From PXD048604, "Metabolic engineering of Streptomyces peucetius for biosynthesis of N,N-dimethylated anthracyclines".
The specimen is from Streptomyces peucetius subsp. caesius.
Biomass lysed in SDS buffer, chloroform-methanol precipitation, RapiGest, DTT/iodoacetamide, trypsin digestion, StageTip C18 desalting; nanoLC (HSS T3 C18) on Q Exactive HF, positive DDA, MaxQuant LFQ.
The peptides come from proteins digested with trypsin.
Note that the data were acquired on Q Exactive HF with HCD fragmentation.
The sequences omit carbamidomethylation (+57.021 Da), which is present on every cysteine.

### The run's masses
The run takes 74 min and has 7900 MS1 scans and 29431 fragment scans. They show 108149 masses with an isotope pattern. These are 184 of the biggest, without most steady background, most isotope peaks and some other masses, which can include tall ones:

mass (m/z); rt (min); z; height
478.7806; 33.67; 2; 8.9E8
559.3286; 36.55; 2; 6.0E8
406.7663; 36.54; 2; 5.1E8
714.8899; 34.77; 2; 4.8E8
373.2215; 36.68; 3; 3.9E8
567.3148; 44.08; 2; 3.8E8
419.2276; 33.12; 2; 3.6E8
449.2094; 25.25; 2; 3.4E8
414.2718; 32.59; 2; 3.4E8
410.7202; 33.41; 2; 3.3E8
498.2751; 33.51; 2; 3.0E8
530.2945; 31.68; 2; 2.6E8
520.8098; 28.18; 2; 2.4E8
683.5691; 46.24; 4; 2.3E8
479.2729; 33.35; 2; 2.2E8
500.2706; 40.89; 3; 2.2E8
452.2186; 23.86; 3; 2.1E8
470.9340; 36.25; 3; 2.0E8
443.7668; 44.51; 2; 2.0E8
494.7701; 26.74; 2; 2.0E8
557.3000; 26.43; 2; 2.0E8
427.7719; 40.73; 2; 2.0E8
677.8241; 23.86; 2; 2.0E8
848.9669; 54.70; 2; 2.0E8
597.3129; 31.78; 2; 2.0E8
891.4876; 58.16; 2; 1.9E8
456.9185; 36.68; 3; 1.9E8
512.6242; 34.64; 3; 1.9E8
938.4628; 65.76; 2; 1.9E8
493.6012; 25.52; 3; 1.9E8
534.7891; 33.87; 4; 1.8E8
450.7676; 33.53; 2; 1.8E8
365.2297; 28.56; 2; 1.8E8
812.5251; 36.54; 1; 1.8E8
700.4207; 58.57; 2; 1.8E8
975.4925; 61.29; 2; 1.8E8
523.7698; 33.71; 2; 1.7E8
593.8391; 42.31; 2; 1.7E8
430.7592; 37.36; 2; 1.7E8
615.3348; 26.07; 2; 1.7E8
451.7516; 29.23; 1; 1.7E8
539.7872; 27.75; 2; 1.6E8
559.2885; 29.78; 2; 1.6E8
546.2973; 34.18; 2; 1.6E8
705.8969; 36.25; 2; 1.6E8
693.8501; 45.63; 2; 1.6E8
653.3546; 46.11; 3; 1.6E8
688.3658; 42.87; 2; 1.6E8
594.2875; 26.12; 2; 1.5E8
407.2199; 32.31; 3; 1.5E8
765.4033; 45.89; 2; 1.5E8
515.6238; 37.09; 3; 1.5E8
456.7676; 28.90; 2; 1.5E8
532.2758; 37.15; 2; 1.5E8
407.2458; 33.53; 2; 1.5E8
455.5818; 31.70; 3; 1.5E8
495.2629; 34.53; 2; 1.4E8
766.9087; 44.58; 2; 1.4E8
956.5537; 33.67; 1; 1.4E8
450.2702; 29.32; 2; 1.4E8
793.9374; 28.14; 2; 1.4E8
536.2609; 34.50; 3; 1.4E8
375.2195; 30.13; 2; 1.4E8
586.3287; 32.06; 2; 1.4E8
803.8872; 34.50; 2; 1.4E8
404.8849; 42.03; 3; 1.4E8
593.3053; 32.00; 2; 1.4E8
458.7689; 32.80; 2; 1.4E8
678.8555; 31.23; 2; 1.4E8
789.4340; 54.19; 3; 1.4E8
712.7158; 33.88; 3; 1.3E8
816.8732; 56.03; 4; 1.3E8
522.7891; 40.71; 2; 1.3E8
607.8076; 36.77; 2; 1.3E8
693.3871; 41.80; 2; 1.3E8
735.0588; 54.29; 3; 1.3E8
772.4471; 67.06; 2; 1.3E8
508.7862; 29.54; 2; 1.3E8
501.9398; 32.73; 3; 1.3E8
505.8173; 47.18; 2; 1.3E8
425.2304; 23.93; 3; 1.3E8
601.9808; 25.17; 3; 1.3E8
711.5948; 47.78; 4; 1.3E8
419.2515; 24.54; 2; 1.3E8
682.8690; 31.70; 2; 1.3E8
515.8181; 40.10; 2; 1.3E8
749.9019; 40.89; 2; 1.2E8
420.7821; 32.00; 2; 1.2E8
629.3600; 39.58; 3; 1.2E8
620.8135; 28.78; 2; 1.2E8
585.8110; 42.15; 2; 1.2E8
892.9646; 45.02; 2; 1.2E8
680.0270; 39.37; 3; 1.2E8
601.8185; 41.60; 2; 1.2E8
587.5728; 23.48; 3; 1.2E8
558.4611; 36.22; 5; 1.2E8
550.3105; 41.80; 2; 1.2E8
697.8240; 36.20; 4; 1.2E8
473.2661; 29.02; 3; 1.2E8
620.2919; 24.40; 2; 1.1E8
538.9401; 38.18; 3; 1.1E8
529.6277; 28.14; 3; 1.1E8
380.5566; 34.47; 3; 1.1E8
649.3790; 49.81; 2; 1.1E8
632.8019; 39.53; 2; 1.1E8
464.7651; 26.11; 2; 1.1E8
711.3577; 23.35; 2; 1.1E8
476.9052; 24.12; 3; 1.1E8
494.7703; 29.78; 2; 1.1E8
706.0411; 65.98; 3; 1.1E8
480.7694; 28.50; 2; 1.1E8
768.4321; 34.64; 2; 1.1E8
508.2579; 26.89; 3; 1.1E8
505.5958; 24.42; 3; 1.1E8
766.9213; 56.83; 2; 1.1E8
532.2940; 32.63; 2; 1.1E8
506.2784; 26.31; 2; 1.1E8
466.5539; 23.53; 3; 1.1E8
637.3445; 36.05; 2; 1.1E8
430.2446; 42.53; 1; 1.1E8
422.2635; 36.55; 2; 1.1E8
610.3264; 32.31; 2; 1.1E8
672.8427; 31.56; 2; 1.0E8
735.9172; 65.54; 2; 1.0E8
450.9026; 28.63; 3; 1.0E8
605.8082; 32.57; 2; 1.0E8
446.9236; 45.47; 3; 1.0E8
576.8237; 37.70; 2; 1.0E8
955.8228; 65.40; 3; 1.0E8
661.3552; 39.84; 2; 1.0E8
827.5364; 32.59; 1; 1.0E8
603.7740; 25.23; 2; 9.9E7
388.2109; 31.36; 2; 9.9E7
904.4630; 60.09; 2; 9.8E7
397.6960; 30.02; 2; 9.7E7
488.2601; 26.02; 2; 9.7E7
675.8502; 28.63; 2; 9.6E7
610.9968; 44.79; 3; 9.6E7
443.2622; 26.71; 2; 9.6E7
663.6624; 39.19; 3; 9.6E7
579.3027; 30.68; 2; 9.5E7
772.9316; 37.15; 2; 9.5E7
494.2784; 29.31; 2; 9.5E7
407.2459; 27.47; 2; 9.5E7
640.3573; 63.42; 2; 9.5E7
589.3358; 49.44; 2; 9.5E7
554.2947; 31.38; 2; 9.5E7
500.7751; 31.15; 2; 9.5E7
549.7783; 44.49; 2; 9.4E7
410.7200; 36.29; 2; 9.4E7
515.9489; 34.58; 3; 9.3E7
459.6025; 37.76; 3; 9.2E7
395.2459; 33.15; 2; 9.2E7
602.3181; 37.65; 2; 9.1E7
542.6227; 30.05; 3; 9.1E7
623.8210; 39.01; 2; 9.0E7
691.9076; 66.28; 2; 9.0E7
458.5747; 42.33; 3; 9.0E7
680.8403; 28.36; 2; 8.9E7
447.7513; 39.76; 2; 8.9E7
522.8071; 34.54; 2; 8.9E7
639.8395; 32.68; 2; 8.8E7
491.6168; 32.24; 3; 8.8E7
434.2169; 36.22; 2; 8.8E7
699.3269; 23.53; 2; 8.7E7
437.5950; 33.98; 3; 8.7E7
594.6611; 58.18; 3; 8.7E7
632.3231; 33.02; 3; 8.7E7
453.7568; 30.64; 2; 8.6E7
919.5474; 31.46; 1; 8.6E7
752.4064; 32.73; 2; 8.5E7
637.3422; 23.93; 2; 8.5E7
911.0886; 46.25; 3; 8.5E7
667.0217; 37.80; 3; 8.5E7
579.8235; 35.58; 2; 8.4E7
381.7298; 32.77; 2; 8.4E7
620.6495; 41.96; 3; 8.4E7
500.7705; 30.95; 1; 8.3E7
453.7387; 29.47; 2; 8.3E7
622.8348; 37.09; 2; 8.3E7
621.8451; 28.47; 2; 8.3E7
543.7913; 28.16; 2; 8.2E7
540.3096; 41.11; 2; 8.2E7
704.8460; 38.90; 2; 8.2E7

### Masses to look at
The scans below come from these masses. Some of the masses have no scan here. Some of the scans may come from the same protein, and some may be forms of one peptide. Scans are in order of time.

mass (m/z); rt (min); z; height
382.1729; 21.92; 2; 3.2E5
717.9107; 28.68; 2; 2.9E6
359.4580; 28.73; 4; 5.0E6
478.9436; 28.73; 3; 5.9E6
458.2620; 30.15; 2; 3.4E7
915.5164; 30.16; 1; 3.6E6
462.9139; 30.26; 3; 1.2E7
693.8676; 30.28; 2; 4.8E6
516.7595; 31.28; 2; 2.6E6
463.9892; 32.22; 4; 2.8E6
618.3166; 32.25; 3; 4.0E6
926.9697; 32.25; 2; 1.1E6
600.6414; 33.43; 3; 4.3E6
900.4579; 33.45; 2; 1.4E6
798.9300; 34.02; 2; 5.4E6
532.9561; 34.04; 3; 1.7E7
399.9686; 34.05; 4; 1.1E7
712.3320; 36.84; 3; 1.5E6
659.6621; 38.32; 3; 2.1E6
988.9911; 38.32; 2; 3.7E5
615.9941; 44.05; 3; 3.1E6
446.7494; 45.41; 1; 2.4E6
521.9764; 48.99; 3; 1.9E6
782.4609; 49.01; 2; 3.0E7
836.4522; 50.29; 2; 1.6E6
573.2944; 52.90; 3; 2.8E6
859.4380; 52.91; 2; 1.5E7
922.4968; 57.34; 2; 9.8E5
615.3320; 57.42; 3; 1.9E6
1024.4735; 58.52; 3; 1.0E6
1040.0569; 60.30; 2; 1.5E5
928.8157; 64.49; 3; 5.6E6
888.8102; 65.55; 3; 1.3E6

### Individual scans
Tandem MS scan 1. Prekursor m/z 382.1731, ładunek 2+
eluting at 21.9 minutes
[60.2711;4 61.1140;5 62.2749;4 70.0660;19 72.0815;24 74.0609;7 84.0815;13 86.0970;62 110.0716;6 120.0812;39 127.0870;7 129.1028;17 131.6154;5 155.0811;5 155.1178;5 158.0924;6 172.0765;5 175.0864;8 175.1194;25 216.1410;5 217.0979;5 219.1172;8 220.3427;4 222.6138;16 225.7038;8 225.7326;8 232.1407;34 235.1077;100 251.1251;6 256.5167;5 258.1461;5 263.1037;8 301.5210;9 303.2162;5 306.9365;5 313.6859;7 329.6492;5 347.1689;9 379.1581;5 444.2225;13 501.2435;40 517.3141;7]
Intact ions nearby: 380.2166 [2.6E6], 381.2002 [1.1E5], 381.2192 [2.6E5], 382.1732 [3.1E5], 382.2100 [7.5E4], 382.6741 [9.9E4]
Possible identities:
1) DFGPDGR | 99%
Assigned peaks: 70.0660 is immonium P; 120.0812 is immonium F; 127.0870 is int GP-CO; 155.0811 is int GP; 158.0924 is y1-NH3; 175.1194 is y1; 222.6138 is y4 2+; 232.1407 is y2; 235.1077 is a2; 251.1251 is y5 2+; 263.1037 is b2; 347.1689 is y3; 444.2225 is y4; 501.2435 is y5

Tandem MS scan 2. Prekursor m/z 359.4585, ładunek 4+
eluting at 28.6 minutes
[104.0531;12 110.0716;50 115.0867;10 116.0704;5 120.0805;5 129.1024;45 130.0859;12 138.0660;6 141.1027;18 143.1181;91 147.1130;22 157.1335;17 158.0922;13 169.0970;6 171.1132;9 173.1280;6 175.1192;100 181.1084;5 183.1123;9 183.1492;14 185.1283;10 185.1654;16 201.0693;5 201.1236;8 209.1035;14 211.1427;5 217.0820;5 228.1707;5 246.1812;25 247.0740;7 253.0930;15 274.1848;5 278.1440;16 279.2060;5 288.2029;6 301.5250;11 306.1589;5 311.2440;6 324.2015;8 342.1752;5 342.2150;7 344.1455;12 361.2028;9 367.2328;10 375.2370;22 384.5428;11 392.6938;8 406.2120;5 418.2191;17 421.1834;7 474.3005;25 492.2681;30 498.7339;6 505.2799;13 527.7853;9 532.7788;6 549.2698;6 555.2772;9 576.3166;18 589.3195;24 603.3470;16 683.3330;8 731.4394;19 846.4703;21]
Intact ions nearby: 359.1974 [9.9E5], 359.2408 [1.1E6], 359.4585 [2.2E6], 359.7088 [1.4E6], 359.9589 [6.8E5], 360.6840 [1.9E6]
Possible identities:
1) LGLPAHDKEVTVR | 99%
Assigned peaks: 110.0716 is immonium H; 141.1027 is int PA-CO; 143.1181 is a2; 158.0922 is y1-NH3; 169.0970 is int PA; 171.1132 is b2; 173.1280 is int VT-CO; 175.1192 is y1; 181.1084 is int AH-CO; 183.1123 is int VT-H2O; 183.1492 is int LP-CO; 201.1236 is int VT; 209.1035 is int AH; 211.1427 is int LP; 253.0930 is int HD; 274.1848 is y2; 306.1589 is int PAH; 375.2370 is y3; 384.5428 is y10 3+; 421.1834 is int PAHD; 474.3005 is y4; 492.2681 is y8 2+; 527.7853 is y9 2+; 576.3166 is y10 2+; 603.3470 is y5; 731.4394 is y6; 846.4703 is y7

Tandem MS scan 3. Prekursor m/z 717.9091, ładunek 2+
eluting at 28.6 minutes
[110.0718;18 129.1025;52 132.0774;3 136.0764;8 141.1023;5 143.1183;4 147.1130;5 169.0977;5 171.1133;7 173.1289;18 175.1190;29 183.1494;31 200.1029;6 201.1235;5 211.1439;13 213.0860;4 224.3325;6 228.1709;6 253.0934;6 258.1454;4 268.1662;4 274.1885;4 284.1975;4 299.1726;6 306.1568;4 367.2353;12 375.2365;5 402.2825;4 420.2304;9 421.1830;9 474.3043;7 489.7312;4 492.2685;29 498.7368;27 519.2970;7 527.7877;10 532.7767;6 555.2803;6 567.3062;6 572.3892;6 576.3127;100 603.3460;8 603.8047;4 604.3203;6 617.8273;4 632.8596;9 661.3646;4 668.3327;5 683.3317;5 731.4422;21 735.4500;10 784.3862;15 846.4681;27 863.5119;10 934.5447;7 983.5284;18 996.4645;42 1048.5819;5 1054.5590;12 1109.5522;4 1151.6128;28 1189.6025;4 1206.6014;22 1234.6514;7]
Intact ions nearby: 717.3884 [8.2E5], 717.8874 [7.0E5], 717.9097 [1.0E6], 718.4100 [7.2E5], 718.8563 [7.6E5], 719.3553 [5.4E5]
The same neutral mass as scan 2, in a different charge state and at about the same time. Recurring here: scan 2's y3, y4, y5, y6, y7, y8 2+, y9 2+ and y10 2+.
Possible identities:
1) LGLPAHDKEVTVR | 99%
Assigned peaks: 110.0718 is immonium H; 141.1023 is int PA-CO; 143.1183 is a2; 169.0977 is int PA; 171.1133 is b2; 173.1289 is int VT-CO; 175.1190 is y1; 183.1494 is int LP-CO; 201.1235 is int VT; 211.1439 is int LP; 253.0934 is int HD; 258.1454 is int KE; 268.1662 is int GLP; 274.1885 is y2; 284.1975 is b3; 306.1568 is int PAH; 375.2365 is y3; 421.1830 is int PAHD; 474.3043 is y4; 492.2685 is y8 2+; 527.7877 is y9 2+; 567.3062 is y10-H2O 2+; 576.3127 is y10 2+; 603.3460 is y5; 632.8596 is y11 2+; 661.3646 is y12 2+; 731.4422 is y6; 846.4681 is y7; 983.5284 is y8; 1054.5590 is y9; 1151.6128 is y10

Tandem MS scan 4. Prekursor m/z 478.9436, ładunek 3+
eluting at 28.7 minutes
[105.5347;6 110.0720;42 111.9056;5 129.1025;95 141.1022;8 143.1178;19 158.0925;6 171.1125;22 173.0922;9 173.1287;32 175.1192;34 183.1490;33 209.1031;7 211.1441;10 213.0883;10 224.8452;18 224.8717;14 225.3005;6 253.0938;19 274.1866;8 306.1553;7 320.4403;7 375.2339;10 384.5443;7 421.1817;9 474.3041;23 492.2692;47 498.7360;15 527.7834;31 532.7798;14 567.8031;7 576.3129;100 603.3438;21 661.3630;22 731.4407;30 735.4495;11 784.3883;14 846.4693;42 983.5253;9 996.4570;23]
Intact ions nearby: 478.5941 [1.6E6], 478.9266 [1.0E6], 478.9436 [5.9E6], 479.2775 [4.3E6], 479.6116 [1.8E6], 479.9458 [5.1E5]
Same neutral mass as scan 2, in a different charge state and at about the same time. The peaks in common include that scan's y4, y5, y6, y7, y8 2+, y9 2+, y10 2+ and y10 3+.
Possible identities:
1) LGLPAHDKEVTVR | 99%
Assigned peaks: 110.0720 is immonium H; 143.1178 is a2; 158.0925 is y1-NH3; 171.1125 is b2; 175.1192 is y1; 183.1490 is int LP-CO; 209.1031 is int AH; 211.1441 is int LP; 253.0938 is int HD; 274.1866 is y2; 306.1553 is int PAH; 375.2339 is y3; 384.5443 is y10 3+; 421.1817 is int PAHD; 474.3041 is y4; 492.2692 is y8 2+; 527.7834 is y9 2+; 567.8031 is y10-NH3 2+; 576.3129 is y10 2+; 603.3438 is y5; 661.3630 is y12 2+; 731.4407 is y6; 846.4693 is y7; 983.5253 is y8

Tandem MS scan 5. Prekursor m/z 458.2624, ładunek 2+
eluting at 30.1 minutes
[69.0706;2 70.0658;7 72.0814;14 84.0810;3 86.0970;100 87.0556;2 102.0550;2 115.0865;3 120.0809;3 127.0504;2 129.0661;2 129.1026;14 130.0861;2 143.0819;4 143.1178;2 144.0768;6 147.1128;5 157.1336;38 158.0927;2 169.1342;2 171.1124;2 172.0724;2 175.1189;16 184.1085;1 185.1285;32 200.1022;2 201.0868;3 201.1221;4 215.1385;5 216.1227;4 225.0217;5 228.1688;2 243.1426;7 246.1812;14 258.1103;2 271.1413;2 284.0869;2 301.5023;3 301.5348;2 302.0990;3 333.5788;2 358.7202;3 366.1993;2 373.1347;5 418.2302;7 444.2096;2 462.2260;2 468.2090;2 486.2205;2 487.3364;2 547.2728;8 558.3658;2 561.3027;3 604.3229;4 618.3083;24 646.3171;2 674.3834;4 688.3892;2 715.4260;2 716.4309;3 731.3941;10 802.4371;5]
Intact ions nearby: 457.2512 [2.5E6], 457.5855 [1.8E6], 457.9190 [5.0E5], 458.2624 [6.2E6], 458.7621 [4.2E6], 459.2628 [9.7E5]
Possible identities:
1) LAIAEGDVK | 99%
Assigned peaks: 72.0814 is immonium V; 84.0810 is immonium K-NH3; 86.0970 is immonium L/I; 102.0550 is immonium E; 129.1026 is y1-H2O; 130.0861 is y1-NH3; 147.1128 is y1; 157.1336 is a2; 185.1285 is b2; 201.0868 is int AE; 228.1688 is y2-H2O; 246.1812 is y2; 258.1103 is int AEG; 284.0869 is int EGD-H2O; 302.0990 is int EGD; 366.1993 is y7 2+; 373.1347 is int AEGD; 418.2302 is y4; 547.2728 is y5; 618.3083 is y6; 731.3941 is y7; 802.4371 is y8

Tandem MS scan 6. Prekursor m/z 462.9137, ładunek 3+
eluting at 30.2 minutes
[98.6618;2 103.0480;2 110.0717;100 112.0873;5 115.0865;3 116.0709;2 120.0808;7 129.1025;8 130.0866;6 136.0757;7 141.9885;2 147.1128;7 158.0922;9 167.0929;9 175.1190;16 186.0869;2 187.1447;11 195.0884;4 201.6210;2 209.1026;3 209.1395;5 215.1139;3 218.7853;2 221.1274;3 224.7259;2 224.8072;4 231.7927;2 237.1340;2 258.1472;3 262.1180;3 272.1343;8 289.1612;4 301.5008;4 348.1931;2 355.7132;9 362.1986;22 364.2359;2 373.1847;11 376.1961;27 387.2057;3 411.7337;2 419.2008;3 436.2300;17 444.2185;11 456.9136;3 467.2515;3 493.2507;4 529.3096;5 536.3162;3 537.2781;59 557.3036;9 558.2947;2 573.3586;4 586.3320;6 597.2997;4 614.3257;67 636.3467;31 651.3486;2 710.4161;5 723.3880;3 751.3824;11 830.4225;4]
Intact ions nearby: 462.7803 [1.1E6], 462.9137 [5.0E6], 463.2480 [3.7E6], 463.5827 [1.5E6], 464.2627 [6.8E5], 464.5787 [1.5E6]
Possible identities:
1) RTDALGHVTFGGR | 99%
Assigned peaks: 110.0717 is immonium H; 112.0873 is immonium R-NH3; 120.0808 is immonium F; 158.0922 is y1-NH3; 167.0929 is int GH-CO; 175.1190 is y1; 195.0884 is int GH; 209.1395 is int HV-CO; 215.1139 is y2-NH3; 237.1340 is int HV; 262.1180 is int FGG; 272.1343 is y3-NH3; 289.1612 is y3; 348.1931 is int VTF; 373.1847 is b3; 376.1961 is b7 2+; 387.2057 is y7 2+; 419.2008 is y4-NH3; 436.2300 is y4; 444.2185 is b4; 456.9136 is parent-H2O 3+; 467.2515 is b9-H2O 2+; 529.3096 is a5; 537.2781 is y5; 557.3036 is b5; 586.3320 is a6; 597.2997 is b6-NH3; 614.3257 is b6; 636.3467 is y6; 723.3880 is a7; 751.3824 is b7; 830.4225 is y8

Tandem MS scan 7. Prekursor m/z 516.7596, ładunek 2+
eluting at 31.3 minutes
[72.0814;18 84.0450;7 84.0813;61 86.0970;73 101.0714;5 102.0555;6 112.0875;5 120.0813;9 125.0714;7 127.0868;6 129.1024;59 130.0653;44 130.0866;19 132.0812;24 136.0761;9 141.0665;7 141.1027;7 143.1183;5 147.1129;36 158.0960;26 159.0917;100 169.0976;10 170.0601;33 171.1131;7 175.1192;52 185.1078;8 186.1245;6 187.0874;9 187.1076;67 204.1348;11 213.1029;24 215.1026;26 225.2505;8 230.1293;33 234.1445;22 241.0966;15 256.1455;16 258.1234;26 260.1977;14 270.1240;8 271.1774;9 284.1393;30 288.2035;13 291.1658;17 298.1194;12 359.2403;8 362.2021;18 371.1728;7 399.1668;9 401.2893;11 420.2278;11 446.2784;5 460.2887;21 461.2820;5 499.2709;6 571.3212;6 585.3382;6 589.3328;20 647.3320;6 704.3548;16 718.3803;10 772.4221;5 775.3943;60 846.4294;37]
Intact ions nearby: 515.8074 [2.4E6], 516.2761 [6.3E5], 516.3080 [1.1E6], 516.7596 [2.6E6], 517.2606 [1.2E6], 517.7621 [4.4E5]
Possible identities:
1) WAGEETALR | 99%
Assigned peaks: 84.0450 is immonium E-H2O; 86.0970 is immonium L/I; 102.0555 is immonium E; 112.0875 is immonium R-NH3; 159.0917 is immonium W; 175.1192 is y1; 230.1293 is a2; 258.1234 is b2; 271.1774 is y2-NH3; 288.2035 is y2; 359.2403 is y3; 460.2887 is y4; 571.3212 is y5-H2O; 589.3328 is y5; 718.3803 is y6; 775.3943 is y7; 846.4294 is y8

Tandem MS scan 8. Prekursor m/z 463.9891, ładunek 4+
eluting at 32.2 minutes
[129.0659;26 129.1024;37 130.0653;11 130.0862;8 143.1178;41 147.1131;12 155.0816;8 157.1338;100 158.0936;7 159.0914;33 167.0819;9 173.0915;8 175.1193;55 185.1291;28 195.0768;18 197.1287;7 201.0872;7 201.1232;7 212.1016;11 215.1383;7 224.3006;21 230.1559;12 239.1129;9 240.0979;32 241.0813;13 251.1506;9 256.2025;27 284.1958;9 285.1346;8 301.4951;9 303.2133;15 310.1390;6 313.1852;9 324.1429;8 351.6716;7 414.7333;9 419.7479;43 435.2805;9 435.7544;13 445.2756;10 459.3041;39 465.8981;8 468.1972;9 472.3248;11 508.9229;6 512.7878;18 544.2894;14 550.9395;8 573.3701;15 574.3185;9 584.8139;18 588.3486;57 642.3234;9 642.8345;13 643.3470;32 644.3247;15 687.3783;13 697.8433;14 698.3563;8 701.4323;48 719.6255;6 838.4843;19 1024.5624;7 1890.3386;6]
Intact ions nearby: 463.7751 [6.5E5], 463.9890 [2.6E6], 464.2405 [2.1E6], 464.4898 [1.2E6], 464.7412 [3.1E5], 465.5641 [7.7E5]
Possible identities:
1) AIQQEDGSWHIEGVKR | 99%
Assigned peaks: 157.1338 is a2; 158.0936 is y1-NH3; 159.0914 is immonium W; 175.1193 is y1; 185.1291 is b2; 230.1559 is y4 2+; 251.1506 is int HI; 303.2133 is y2; 313.1852 is b3; 324.1429 is int WH; 419.7479 is y7 2+; 459.3041 is y4; 468.1972 is int GSWH; 512.7878 is y8 2+; 584.8139 is y10 2+; 588.3486 is y5; 642.3234 is y11 2+; 697.8433 is y12-H2O 2+; 701.4323 is y6; 838.4843 is y7; 1024.5624 is y8

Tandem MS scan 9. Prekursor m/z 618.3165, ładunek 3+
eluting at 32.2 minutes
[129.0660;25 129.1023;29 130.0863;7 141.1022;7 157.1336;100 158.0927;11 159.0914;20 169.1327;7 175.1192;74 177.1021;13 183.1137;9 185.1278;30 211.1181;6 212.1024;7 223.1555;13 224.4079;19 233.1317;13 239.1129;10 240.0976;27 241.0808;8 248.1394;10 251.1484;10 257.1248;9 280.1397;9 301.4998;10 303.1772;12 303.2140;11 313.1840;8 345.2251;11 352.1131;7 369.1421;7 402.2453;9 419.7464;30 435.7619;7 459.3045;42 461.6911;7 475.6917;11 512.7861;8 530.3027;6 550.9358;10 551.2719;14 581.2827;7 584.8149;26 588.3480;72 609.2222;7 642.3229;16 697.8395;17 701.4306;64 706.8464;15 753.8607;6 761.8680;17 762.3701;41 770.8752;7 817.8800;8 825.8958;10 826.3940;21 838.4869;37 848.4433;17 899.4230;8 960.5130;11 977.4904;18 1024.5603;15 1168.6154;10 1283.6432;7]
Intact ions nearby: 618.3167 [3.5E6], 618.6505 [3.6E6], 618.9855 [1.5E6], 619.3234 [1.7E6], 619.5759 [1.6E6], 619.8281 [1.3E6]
Same neutral mass as scan 8, in a different charge state and at about the same time. The peaks in common include that scan's y5, y6, y7, y7 2+, y8, y8 2+, y10 2+ and y11 2+.
Possible identities:
1) AIQQEDGSWHIEGVKR | 99%
Assigned peaks: 157.1336 is a2; 158.0927 is y1-NH3; 159.0914 is immonium W; 175.1192 is y1; 185.1278 is b2; 223.1555 is int HI-CO; 251.1484 is int HI; 257.1248 is int QQ; 303.2140 is y2; 313.1840 is b3; 419.7464 is y7 2+; 459.3045 is y4; 512.7861 is y8 2+; 584.8149 is y10 2+; 588.3480 is y5; 642.3229 is y11 2+; 697.8395 is y12-H2O 2+; 701.4306 is y6; 706.8464 is y12 2+; 761.8680 is y13-H2O 2+; 762.3701 is y13-NH3 2+; 770.8752 is y13 2+; 825.8958 is y14-H2O 2+; 826.3940 is y14-NH3 2+; 838.4869 is y7; 1024.5603 is y8; 1168.6154 is y10; 1283.6432 is y11

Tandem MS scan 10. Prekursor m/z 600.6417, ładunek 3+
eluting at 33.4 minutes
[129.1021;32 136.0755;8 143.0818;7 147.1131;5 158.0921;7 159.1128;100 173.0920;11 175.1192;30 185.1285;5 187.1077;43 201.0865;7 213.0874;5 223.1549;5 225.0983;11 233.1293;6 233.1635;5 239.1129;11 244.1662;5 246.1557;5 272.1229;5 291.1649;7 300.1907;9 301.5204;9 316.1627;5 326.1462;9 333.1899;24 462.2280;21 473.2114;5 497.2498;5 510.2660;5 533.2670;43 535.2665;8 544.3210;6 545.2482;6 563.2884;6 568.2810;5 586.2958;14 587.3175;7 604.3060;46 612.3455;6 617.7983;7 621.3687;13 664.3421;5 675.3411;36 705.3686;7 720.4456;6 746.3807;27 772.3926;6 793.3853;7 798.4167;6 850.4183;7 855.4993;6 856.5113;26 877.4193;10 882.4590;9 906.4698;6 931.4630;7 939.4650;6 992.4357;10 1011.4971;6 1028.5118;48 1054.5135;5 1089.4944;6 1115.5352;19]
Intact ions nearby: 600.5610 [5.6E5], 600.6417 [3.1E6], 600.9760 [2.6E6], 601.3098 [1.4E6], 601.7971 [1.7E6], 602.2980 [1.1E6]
Possible identities:
1) SVLFTHSPGQAAAAEASR | 99%
Assigned peaks: 143.0818 is int AA; 158.0921 is y1-NH3; 159.1128 is a2; 173.0920 is int AE-CO; 175.1192 is y1; 187.1077 is b2; 201.0865 is int AE; 225.0983 is int HS; 239.1129 is int TH; 272.1229 is int AAE; 300.1907 is b3; 316.1627 is y3-NH3; 326.1462 is int THS; 333.1899 is y3; 462.2280 is y4; 473.2114 is int FTHS; 533.2670 is y5; 563.2884 is b11 2+; 586.2958 is y6-H2O; 604.3060 is y6; 617.7983 is y13-H2O 2+; 675.3411 is y7; 746.3807 is y8; 772.3926 is b7; 931.4630 is y10; 1011.4971 is y11-NH3; 1028.5118 is y11; 1115.5352 is y12

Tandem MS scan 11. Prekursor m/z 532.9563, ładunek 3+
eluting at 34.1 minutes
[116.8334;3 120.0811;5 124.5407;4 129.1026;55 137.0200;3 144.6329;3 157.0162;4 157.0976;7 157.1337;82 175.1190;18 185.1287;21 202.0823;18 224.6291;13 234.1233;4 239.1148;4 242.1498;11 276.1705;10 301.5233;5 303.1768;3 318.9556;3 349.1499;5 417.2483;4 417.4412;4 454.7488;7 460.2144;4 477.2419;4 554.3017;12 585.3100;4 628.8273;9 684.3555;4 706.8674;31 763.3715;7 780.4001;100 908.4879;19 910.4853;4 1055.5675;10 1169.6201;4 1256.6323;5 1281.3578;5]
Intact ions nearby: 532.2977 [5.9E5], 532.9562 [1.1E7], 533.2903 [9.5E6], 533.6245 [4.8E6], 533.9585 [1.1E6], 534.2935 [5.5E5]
Possible identities:
1) AIGVSNFKPEHLER | 99%
Assigned peaks: 120.0811 is immonium F; 129.1026 is int GV-CO; 157.0976 is int GV; 157.1337 is a2; 175.1190 is y1; 185.1287 is b2; 202.0823 is int SN; 242.1498 is b3; 276.1705 is int FK; 349.1499 is int SNF; 417.2483 is y3; 454.7488 is y7 2+; 554.3017 is y4; 585.3100 is y9 2+; 628.8273 is y10 2+; 706.8674 is y12 2+; 763.3715 is y6-NH3; 780.4001 is y6; 908.4879 is y7; 1055.5675 is y8; 1169.6201 is y9; 1256.6323 is y10

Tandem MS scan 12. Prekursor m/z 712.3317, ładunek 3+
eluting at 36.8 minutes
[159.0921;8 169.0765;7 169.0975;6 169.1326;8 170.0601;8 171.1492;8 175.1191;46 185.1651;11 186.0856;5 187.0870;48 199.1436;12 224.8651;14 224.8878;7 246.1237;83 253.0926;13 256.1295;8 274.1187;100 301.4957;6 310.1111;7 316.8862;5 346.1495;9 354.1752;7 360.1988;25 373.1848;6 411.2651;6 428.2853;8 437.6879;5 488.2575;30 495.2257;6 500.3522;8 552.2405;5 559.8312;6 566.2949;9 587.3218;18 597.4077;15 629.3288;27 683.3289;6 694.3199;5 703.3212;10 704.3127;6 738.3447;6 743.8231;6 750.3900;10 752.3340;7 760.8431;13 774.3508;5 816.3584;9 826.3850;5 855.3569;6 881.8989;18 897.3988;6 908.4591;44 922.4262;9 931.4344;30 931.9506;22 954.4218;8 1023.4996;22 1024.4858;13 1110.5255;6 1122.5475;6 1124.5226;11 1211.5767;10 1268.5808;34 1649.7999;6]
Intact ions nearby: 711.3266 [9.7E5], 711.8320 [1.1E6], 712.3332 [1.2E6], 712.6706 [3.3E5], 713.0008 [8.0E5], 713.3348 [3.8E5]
Possible identities:
1) SWVIEDHGSTN(deam)GTYVQGQR | 99%
Assigned peaks: 159.0921 is immonium W; 175.1191 is y1; 186.0856 is int QG; 246.1237 is a2; 253.0926 is int DH; 274.1187 is b2; 360.1988 is y3; 373.1848 is b3; 488.2575 is y4; 587.3218 is y5; 694.3199 is y13-H2O 2+; 703.3212 is y13 2+; 750.3900 is y6; 752.3340 is y14-NH3 2+; 760.8431 is y14 2+; 816.3584 is y15-H2O 2+; 881.8989 is y16 2+; 908.4591 is y8; 922.4262 is y17-H2O 2+; 931.4344 is y17 2+; 1023.4996 is y9; 1024.4858 is y18 2+; 1124.5226 is y10; 1211.5767 is y11; 1268.5808 is y12

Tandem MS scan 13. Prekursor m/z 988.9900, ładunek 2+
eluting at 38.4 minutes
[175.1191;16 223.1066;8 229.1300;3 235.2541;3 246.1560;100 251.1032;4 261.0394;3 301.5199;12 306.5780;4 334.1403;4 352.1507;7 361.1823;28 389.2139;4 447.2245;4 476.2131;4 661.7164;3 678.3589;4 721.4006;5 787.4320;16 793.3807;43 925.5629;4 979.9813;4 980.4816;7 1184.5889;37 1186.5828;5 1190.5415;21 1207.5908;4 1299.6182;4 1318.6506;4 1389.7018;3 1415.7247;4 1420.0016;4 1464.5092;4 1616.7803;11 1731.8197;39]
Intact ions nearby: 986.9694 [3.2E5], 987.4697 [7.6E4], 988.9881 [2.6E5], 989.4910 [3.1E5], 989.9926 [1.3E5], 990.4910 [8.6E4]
Possible identities:
1) SYTLGRDPQGDVVIDDAR | 99%
Assigned peaks: 175.1191 is y1; 223.1066 is a2; 229.1300 is y2-NH3; 246.1560 is y2; 251.1032 is b2; 334.1403 is b3-H2O; 352.1507 is b3; 361.1823 is y3; 447.2245 is b4-H2O; 476.2131 is y4; 678.3589 is b6; 787.4320 is y7; 793.3807 is b7; 979.9813 is parent-H2O 2+; 980.4816 is parent-NH3 2+; 1184.5889 is y11; 1190.5415 is b11; 1299.6182 is y12; 1616.7803 is b15; 1731.8197 is b16

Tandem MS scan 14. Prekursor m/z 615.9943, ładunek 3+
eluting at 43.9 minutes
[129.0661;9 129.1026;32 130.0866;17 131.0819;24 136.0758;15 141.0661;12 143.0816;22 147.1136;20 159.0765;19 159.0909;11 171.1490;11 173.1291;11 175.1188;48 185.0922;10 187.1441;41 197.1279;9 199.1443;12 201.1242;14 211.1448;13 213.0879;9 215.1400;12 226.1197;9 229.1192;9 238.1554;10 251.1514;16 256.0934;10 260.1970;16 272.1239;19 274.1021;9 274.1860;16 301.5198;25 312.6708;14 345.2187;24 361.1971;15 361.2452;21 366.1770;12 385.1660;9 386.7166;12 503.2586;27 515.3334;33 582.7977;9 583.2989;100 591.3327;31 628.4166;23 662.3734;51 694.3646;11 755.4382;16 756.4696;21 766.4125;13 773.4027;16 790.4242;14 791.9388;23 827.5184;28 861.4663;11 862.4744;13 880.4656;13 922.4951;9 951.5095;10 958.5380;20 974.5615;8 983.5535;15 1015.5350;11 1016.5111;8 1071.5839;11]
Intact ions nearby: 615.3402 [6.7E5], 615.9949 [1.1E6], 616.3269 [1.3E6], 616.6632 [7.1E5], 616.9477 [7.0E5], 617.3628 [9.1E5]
Possible identities: no confident match

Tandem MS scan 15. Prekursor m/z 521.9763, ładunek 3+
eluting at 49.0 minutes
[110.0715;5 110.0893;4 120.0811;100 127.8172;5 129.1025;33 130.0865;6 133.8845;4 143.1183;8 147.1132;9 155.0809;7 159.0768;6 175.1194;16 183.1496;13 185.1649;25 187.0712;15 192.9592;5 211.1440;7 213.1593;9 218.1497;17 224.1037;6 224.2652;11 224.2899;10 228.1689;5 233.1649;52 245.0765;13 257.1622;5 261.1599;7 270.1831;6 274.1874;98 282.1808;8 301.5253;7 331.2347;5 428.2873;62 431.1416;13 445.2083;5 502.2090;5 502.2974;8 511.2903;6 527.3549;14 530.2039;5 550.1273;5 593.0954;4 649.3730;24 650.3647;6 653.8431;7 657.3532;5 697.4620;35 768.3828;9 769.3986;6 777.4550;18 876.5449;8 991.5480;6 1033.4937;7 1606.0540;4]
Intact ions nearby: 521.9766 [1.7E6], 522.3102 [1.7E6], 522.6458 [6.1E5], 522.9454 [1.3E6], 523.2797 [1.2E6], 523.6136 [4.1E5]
Possible identities:
1) LVGPSGEQVGIVPLAK | 99%
Assigned peaks: 129.1025 is y1-H2O; 130.0865 is y1-NH3; 147.1132 is y1; 185.1649 is a2; 213.1593 is b2; 218.1497 is y2; 270.1831 is b3; 282.1808 is int PLA; 331.2347 is y3; 428.2873 is y4; 511.2903 is b6; 527.3549 is y5; 697.4620 is y7; 768.3828 is b8

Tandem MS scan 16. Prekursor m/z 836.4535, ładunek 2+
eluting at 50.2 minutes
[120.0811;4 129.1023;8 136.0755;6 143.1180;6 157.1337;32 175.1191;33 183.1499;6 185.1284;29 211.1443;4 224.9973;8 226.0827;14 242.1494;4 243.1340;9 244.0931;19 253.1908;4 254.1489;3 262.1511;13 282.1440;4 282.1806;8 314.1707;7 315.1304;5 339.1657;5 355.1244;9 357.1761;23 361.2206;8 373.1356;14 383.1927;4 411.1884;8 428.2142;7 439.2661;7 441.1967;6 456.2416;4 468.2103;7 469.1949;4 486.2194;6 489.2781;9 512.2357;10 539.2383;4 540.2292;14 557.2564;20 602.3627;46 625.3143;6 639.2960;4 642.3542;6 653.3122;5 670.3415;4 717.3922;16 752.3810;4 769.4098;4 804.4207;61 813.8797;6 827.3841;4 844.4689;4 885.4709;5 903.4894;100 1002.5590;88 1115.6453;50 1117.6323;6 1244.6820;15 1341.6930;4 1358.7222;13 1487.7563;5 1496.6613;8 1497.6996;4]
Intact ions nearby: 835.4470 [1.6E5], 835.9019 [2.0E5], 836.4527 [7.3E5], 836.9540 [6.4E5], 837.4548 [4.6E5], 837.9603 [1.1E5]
Possible identities:
1) ALENELVVSDLQVSR | 99%
Assigned peaks: 157.1337 is a2; 175.1191 is y1; 185.1284 is b2; 226.0827 is int EN-H2O; 242.1494 is int LQ; 243.1340 is int LE; 244.0931 is int EN; 262.1511 is y2; 314.1707 is b3; 339.1657 is int LEN-H2O; 355.1244 is int ENE-H2O; 357.1761 is int LEN; 361.2206 is y3; 373.1356 is int ENE; 411.1884 is b4-NH3; 428.2142 is b4; 486.2194 is int LENE; 489.2781 is y4; 540.2292 is b5-NH3; 557.2564 is b5; 602.3627 is y5; 653.3122 is b6-NH3; 670.3415 is b6; 717.3922 is y6; 752.3810 is b7-NH3; 769.4098 is b7; 804.4207 is y7; 885.4709 is y8-H2O; 903.4894 is y8; 1002.5590 is y9; 1115.6453 is y10; 1244.6820 is y11; 1341.6930 is y12-NH3; 1358.7222 is y12

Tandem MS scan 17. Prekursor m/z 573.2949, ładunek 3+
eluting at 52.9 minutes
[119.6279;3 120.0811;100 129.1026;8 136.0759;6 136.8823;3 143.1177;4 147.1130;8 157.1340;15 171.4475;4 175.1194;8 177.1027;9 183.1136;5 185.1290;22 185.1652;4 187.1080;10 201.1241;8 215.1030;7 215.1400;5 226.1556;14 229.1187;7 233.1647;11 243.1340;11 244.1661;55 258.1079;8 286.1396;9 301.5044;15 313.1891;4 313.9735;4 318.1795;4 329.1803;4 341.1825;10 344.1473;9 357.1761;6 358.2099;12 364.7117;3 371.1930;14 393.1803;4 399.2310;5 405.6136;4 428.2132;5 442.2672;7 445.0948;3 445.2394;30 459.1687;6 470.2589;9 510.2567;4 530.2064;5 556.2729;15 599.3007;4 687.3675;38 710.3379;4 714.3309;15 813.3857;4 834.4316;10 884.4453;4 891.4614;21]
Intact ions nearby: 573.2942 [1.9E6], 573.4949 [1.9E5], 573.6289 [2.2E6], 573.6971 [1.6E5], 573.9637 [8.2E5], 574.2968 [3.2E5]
Possible identities:
1) LAADVEDLGFIESNPK | 99%
Assigned peaks: 120.0811 is immonium F; 129.1026 is y1-H2O; 147.1130 is y1; 157.1340 is a2; 185.1290 is b2; 187.1080 is int DV-CO; 201.1241 is int VE-CO; 215.1030 is int DV; 215.1400 is int IE-CO; 226.1556 is y2-H2O; 229.1187 is int VE; 243.1340 is int IE; 244.1661 is y2; 258.1079 is int AAD; 286.1396 is int ADV; 318.1795 is int LGF; 341.1825 is y3-NH3; 344.1473 is int DVE; 357.1761 is int AADV; 358.2099 is y3; 371.1930 is b4; 428.2132 is y4-NH3; 442.2672 is a5; 445.2394 is y4; 470.2589 is b5; 556.2729 is y5-H2O; 599.3007 is b6; 687.3675 is y6; 714.3309 is b7; 834.4316 is y7; 884.4453 is b9; 891.4614 is y8

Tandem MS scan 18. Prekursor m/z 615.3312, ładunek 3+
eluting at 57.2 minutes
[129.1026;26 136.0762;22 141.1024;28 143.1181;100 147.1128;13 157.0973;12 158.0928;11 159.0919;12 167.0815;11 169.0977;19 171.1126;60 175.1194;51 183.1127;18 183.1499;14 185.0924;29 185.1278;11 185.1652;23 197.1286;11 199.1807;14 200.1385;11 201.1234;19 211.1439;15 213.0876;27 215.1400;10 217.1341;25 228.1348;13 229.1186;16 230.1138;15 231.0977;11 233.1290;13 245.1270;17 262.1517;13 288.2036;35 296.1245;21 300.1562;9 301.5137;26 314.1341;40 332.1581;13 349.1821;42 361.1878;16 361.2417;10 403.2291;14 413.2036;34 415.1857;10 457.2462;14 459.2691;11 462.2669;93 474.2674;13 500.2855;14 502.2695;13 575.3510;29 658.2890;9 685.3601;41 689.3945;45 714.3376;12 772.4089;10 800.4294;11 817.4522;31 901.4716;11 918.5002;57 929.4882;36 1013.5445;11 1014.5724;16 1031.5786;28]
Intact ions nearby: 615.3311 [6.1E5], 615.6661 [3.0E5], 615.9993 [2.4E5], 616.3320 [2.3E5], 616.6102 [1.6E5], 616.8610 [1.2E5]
Possible identities:
1) AVETPSEVLTQNILSSR | 99%
Assigned peaks: 143.1181 is a2; 157.0973 is int PS-CO; 158.0928 is y1-NH3; 167.0815 is int PS-H2O; 171.1126 is b2; 175.1194 is y1; 183.1127 is int LS-H2O; 185.0924 is int PS; 197.1286 is int LT-H2O; 200.1385 is int NI-CO; 201.1234 is int LS; 213.0876 is int ET-H2O; 215.1400 is int LT; 228.1348 is int NI; 229.1186 is int VE; 230.1138 is int TQ; 231.0977 is int ET; 245.1270 is y2-NH3; 262.1517 is y2; 296.1245 is int PSE-H2O; 300.1562 is b3; 314.1341 is int PSE; 332.1581 is y3-NH3; 349.1821 is y3; 413.2036 is int PSEV; 415.1857 is int ETPS; 462.2669 is y4; 575.3510 is y5; 689.3945 is y6; 714.3376 is b7; 800.4294 is y7-NH3; 817.4522 is y7; 901.4716 is y8-NH3; 918.5002 is y8; 1031.5786 is y9

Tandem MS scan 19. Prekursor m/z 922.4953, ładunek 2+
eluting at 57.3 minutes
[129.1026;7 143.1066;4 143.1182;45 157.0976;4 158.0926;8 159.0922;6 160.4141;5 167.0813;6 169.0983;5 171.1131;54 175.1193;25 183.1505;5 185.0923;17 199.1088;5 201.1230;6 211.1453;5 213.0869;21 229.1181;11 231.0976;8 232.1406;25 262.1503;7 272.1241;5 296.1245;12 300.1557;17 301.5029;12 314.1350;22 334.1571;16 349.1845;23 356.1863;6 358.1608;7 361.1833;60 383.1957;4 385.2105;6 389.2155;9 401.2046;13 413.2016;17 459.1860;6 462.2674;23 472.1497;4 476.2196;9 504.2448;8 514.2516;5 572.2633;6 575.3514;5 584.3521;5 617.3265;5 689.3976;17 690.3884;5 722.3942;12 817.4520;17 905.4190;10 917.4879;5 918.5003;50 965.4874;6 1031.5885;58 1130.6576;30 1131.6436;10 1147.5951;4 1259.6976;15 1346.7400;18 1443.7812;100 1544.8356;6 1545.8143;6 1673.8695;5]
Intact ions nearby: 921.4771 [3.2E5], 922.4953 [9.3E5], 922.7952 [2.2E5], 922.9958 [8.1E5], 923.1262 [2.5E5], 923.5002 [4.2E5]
Same neutral mass as scan 18, in a different charge state and at about the same time. Recurring here: scan 18's y2, y3, y4, y5, y6, y7, y8 and y9.
Possible identities:
1) AVETPSEVLTQNILSSR | 99%
Assigned peaks: 143.1182 is a2; 157.0976 is int PS-CO; 158.0926 is y1-NH3; 167.0813 is int PS-H2O; 171.1131 is b2; 175.1193 is y1; 185.0923 is int PS; 199.1088 is int TP; 201.1230 is int LS; 213.0869 is int ET-H2O; 229.1181 is int VE; 231.0976 is int ET; 262.1503 is y2; 296.1245 is int PSE-H2O; 300.1557 is b3; 314.1350 is int PSE; 349.1845 is y3; 383.1957 is b4-H2O; 401.2046 is b4; 413.2016 is int PSEV; 462.2674 is y4; 575.3514 is y5; 689.3976 is y6; 722.3942 is y13 2+; 817.4520 is y7; 918.5003 is y8; 1031.5885 is y9; 1130.6576 is y10; 1259.6976 is y11; 1346.7400 is y12; 1443.7812 is y13; 1544.8356 is y14; 1673.8695 is y15

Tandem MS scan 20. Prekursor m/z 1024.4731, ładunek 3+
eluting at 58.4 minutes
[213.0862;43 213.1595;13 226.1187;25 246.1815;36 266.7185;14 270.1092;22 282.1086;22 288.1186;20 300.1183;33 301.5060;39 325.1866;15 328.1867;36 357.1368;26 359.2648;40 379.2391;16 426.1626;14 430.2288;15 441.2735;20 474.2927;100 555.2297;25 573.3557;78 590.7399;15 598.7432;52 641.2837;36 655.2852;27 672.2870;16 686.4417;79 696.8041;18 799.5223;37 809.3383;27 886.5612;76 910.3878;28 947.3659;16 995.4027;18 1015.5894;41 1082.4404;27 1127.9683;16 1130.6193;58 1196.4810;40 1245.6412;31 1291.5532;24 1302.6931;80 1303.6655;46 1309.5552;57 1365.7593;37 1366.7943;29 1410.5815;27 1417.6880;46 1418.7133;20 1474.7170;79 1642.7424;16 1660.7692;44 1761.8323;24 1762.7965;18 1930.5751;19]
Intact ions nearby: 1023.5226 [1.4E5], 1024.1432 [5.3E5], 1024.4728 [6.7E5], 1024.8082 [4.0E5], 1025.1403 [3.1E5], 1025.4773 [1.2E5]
Possible identities:
1) SPDGSVEHTGDNLTGEGDGDDESLLVDLVK picked at isotope +1 | 99%
Assigned peaks: 213.0862 is int PD; 213.1595 is int LV; 246.1815 is y2; 270.1092 is int PDG; 282.1086 is b3-H2O; 288.1186 is int TGE; 300.1183 is b3; 328.1867 is int LVD; 357.1368 is b4; 359.2648 is y3; 426.1626 is b5-H2O; 474.2927 is y4; 573.3557 is y5; 598.7432 is b12 2+; 655.2852 is b13 2+; 672.2870 is b7; 686.4417 is y6; 696.8041 is b14-H2O 2+; 799.5223 is y7; 809.3383 is b8; 886.5612 is y8; 910.3878 is b9; 1015.5894 is y9; 1082.4404 is b11; 1130.6193 is y10; 1196.4810 is b12; 1245.6412 is y11; 1291.5532 is b13-H2O; 1302.6931 is y12; 1309.5552 is b13; 1417.6880 is y13; 1474.7170 is y14; 1660.7692 is y16; 1761.8323 is y17

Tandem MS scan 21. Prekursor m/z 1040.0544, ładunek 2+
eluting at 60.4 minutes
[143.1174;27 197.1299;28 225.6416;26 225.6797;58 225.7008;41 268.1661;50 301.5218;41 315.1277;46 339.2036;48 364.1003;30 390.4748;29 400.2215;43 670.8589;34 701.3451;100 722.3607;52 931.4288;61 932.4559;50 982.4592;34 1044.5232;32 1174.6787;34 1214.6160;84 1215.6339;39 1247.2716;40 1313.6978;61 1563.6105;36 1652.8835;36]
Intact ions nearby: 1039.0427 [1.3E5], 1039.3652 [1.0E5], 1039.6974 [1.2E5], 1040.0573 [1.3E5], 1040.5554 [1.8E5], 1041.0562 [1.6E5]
Possible identities:
1) AGADLPVAAVGLITEPEQAEK | 90%
Assigned peaks: 268.1661 is int PVA; 315.1277 is b4; 339.2036 is int PVAA; 701.3451 is y6; 931.4288 is y8; 1044.5232 is y9; 1214.6160 is y11; 1313.6978 is y12

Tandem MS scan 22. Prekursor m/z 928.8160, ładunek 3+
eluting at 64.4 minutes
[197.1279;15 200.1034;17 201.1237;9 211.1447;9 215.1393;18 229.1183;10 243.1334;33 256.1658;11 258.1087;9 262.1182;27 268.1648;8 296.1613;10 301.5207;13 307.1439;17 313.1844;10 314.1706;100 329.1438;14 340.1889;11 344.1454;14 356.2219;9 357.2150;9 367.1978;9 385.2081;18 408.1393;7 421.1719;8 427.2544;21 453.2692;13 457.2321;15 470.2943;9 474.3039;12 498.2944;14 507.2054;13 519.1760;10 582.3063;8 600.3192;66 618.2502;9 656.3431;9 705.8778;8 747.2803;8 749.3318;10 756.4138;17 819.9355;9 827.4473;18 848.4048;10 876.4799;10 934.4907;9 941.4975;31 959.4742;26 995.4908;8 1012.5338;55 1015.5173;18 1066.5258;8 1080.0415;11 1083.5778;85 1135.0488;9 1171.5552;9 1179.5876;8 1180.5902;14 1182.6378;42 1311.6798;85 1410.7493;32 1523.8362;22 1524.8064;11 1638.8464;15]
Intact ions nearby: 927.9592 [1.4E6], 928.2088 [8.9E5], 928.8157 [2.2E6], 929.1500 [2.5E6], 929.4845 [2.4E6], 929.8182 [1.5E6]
Possible identities:
1) ALELAQEYDLDLVEVAANARPPVCK | 99%
Assigned peaks: 197.1279 is int PV; 200.1034 is int AQ; 201.1237 is int DL-CO; 215.1393 is int LE-CO; 229.1183 is int DL; 243.1334 is int LE; 258.1087 is int QE; 296.1613 is b3-H2O; 307.1439 is y2; 313.1844 is int LAQ; 314.1706 is b3; 329.1438 is int AQE; 344.1454 is int DLD; 408.1393 is int EYD; 421.1719 is int QEY; 427.2544 is b4; 457.2321 is int DLDL; 470.2943 is a5; 498.2944 is b5; 507.2054 is int YDLD; 600.3192 is y5; 656.3431 is y12 2+; 705.8778 is y13 2+; 756.4138 is y6; 819.9355 is y15 2+; 827.4473 is y7; 876.4799 is y16 2+; 941.4975 is y8; 1012.5338 is y9; 1015.5173 is y18 2+; 1080.0415 is y19 2+; 1083.5778 is y10; 1179.5876 is y21 2+; 1182.6378 is y11; 1311.6798 is y12; 1410.7493 is y13; 1523.8362 is y14; 1638.8464 is y15

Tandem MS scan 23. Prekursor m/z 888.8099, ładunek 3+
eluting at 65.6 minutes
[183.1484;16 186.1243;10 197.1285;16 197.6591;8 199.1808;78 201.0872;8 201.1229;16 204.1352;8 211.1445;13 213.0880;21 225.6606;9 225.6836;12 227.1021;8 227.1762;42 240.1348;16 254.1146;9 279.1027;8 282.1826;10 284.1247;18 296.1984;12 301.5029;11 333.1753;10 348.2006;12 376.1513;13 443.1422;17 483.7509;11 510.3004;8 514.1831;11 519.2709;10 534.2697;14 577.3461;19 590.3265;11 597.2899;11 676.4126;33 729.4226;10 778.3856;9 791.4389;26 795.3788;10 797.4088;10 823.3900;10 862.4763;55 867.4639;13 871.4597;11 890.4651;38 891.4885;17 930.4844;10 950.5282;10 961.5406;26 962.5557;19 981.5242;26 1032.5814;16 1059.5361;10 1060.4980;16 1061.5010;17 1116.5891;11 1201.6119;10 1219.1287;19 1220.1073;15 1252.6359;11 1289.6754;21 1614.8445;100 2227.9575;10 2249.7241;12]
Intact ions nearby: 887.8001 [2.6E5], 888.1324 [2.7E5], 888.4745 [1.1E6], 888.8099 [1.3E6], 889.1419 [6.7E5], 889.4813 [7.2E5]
Possible identities:
1) LLSTTGEPLHPLDEQAVADVFALAR picked at isotope +1 | 90%
Assigned peaks: 183.1484 is int PL-CO; 199.1808 is a2; 201.1229 is int LS; 211.1445 is int PL; 227.1021 is int EP; 227.1762 is b2; 284.1247 is int GEP; 296.1984 is b3-H2O; 348.2006 is int PLH; 577.3461 is y5; 676.4126 is y6; 791.4389 is y7; 862.4763 is y8; 961.5406 is y9; 981.5242 is y18 2+; 1032.5814 is y10; 1219.1287 is y23 2+; 1289.6754 is y12; 1614.8445 is y15

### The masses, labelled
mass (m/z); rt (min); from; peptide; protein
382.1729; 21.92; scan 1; DFGPDGR; -
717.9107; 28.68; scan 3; LGLPAHDKEVTVR; -
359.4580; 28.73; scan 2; LGLPAHDKEVTVR; -
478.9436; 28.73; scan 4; LGLPAHDKEVTVR; -
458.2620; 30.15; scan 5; LAIAEGDVK; -
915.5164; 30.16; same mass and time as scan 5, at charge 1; LAIAEGDVK; -
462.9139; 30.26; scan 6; RTDALGHVTFGGR; -
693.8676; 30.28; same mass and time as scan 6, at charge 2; RTDALGHVTFGGR; -
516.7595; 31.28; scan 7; WAGEETALR; -
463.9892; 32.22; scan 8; AIQQEDGSWHIEGVKR; -
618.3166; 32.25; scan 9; AIQQEDGSWHIEGVKR; -
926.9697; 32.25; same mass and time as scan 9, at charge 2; AIQQEDGSWHIEGVKR; -
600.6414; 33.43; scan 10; SVLFTHSPGQAAAAEASR; -
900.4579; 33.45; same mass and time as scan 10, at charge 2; SVLFTHSPGQAAAAEASR; -
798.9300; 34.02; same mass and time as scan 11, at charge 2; AIGVSNFKPEHLER; -
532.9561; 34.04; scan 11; AIGVSNFKPEHLER; -
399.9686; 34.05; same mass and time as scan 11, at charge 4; AIGVSNFKPEHLER; -
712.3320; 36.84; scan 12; SWVIEDHGSTN(deam)GTYVQGQR; FHA domain-containing protein (A0ABY6I339)
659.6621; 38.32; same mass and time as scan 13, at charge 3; SYTLGRDPQGDVVIDDAR; FHA domain-containing protein (A0ABY6I339)
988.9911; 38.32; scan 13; SYTLGRDPQGDVVIDDAR; FHA domain-containing protein (A0ABY6I339)
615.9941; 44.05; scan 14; not assigned; -
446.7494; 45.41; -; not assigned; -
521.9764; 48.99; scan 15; LVGPSGEQVGIVPLAK; infC
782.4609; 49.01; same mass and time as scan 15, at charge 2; LVGPSGEQVGIVPLAK; infC
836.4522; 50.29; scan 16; ALENELVVSDLQVSR; FHA domain-containing protein (A0ABY6I339)
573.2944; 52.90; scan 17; LAADVEDLGFIESNPK; infC
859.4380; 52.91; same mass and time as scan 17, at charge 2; LAADVEDLGFIESNPK; infC
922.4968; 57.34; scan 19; AVETPSEVLTQNILSSR; -
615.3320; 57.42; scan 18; AVETPSEVLTQNILSSR; -
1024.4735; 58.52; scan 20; SPDGSVEHTGDNLTGEGDGDDESLLVDLVK picked at isotope +1; -
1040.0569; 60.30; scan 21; AGADLPVAAVGLITEPEQAEK; -
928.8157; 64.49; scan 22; ALELAQEYDLDLVEVAANARPPVCK; infC
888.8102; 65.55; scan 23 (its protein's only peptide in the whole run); LLSTTGEPLHPLDEQAVADVFALAR picked at isotope +1; ROK family protein (A0ABY6I1L4) (rests on one peptide)

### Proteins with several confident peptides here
- Scans 12, 13 and 16: 3 peptides of FHA domain-containing protein (OGH68_07845, A0ABY6I339). These scans cover residues 24-41, 55-73 and 203-217 of its 855 residues.
- Scans 15, 17 and 22: 3 peptides of Translation initiation factor IF-3 (infC, A0ABY6I2H1). These scans cover residues 41-81 and 163-178 of its 232 residues.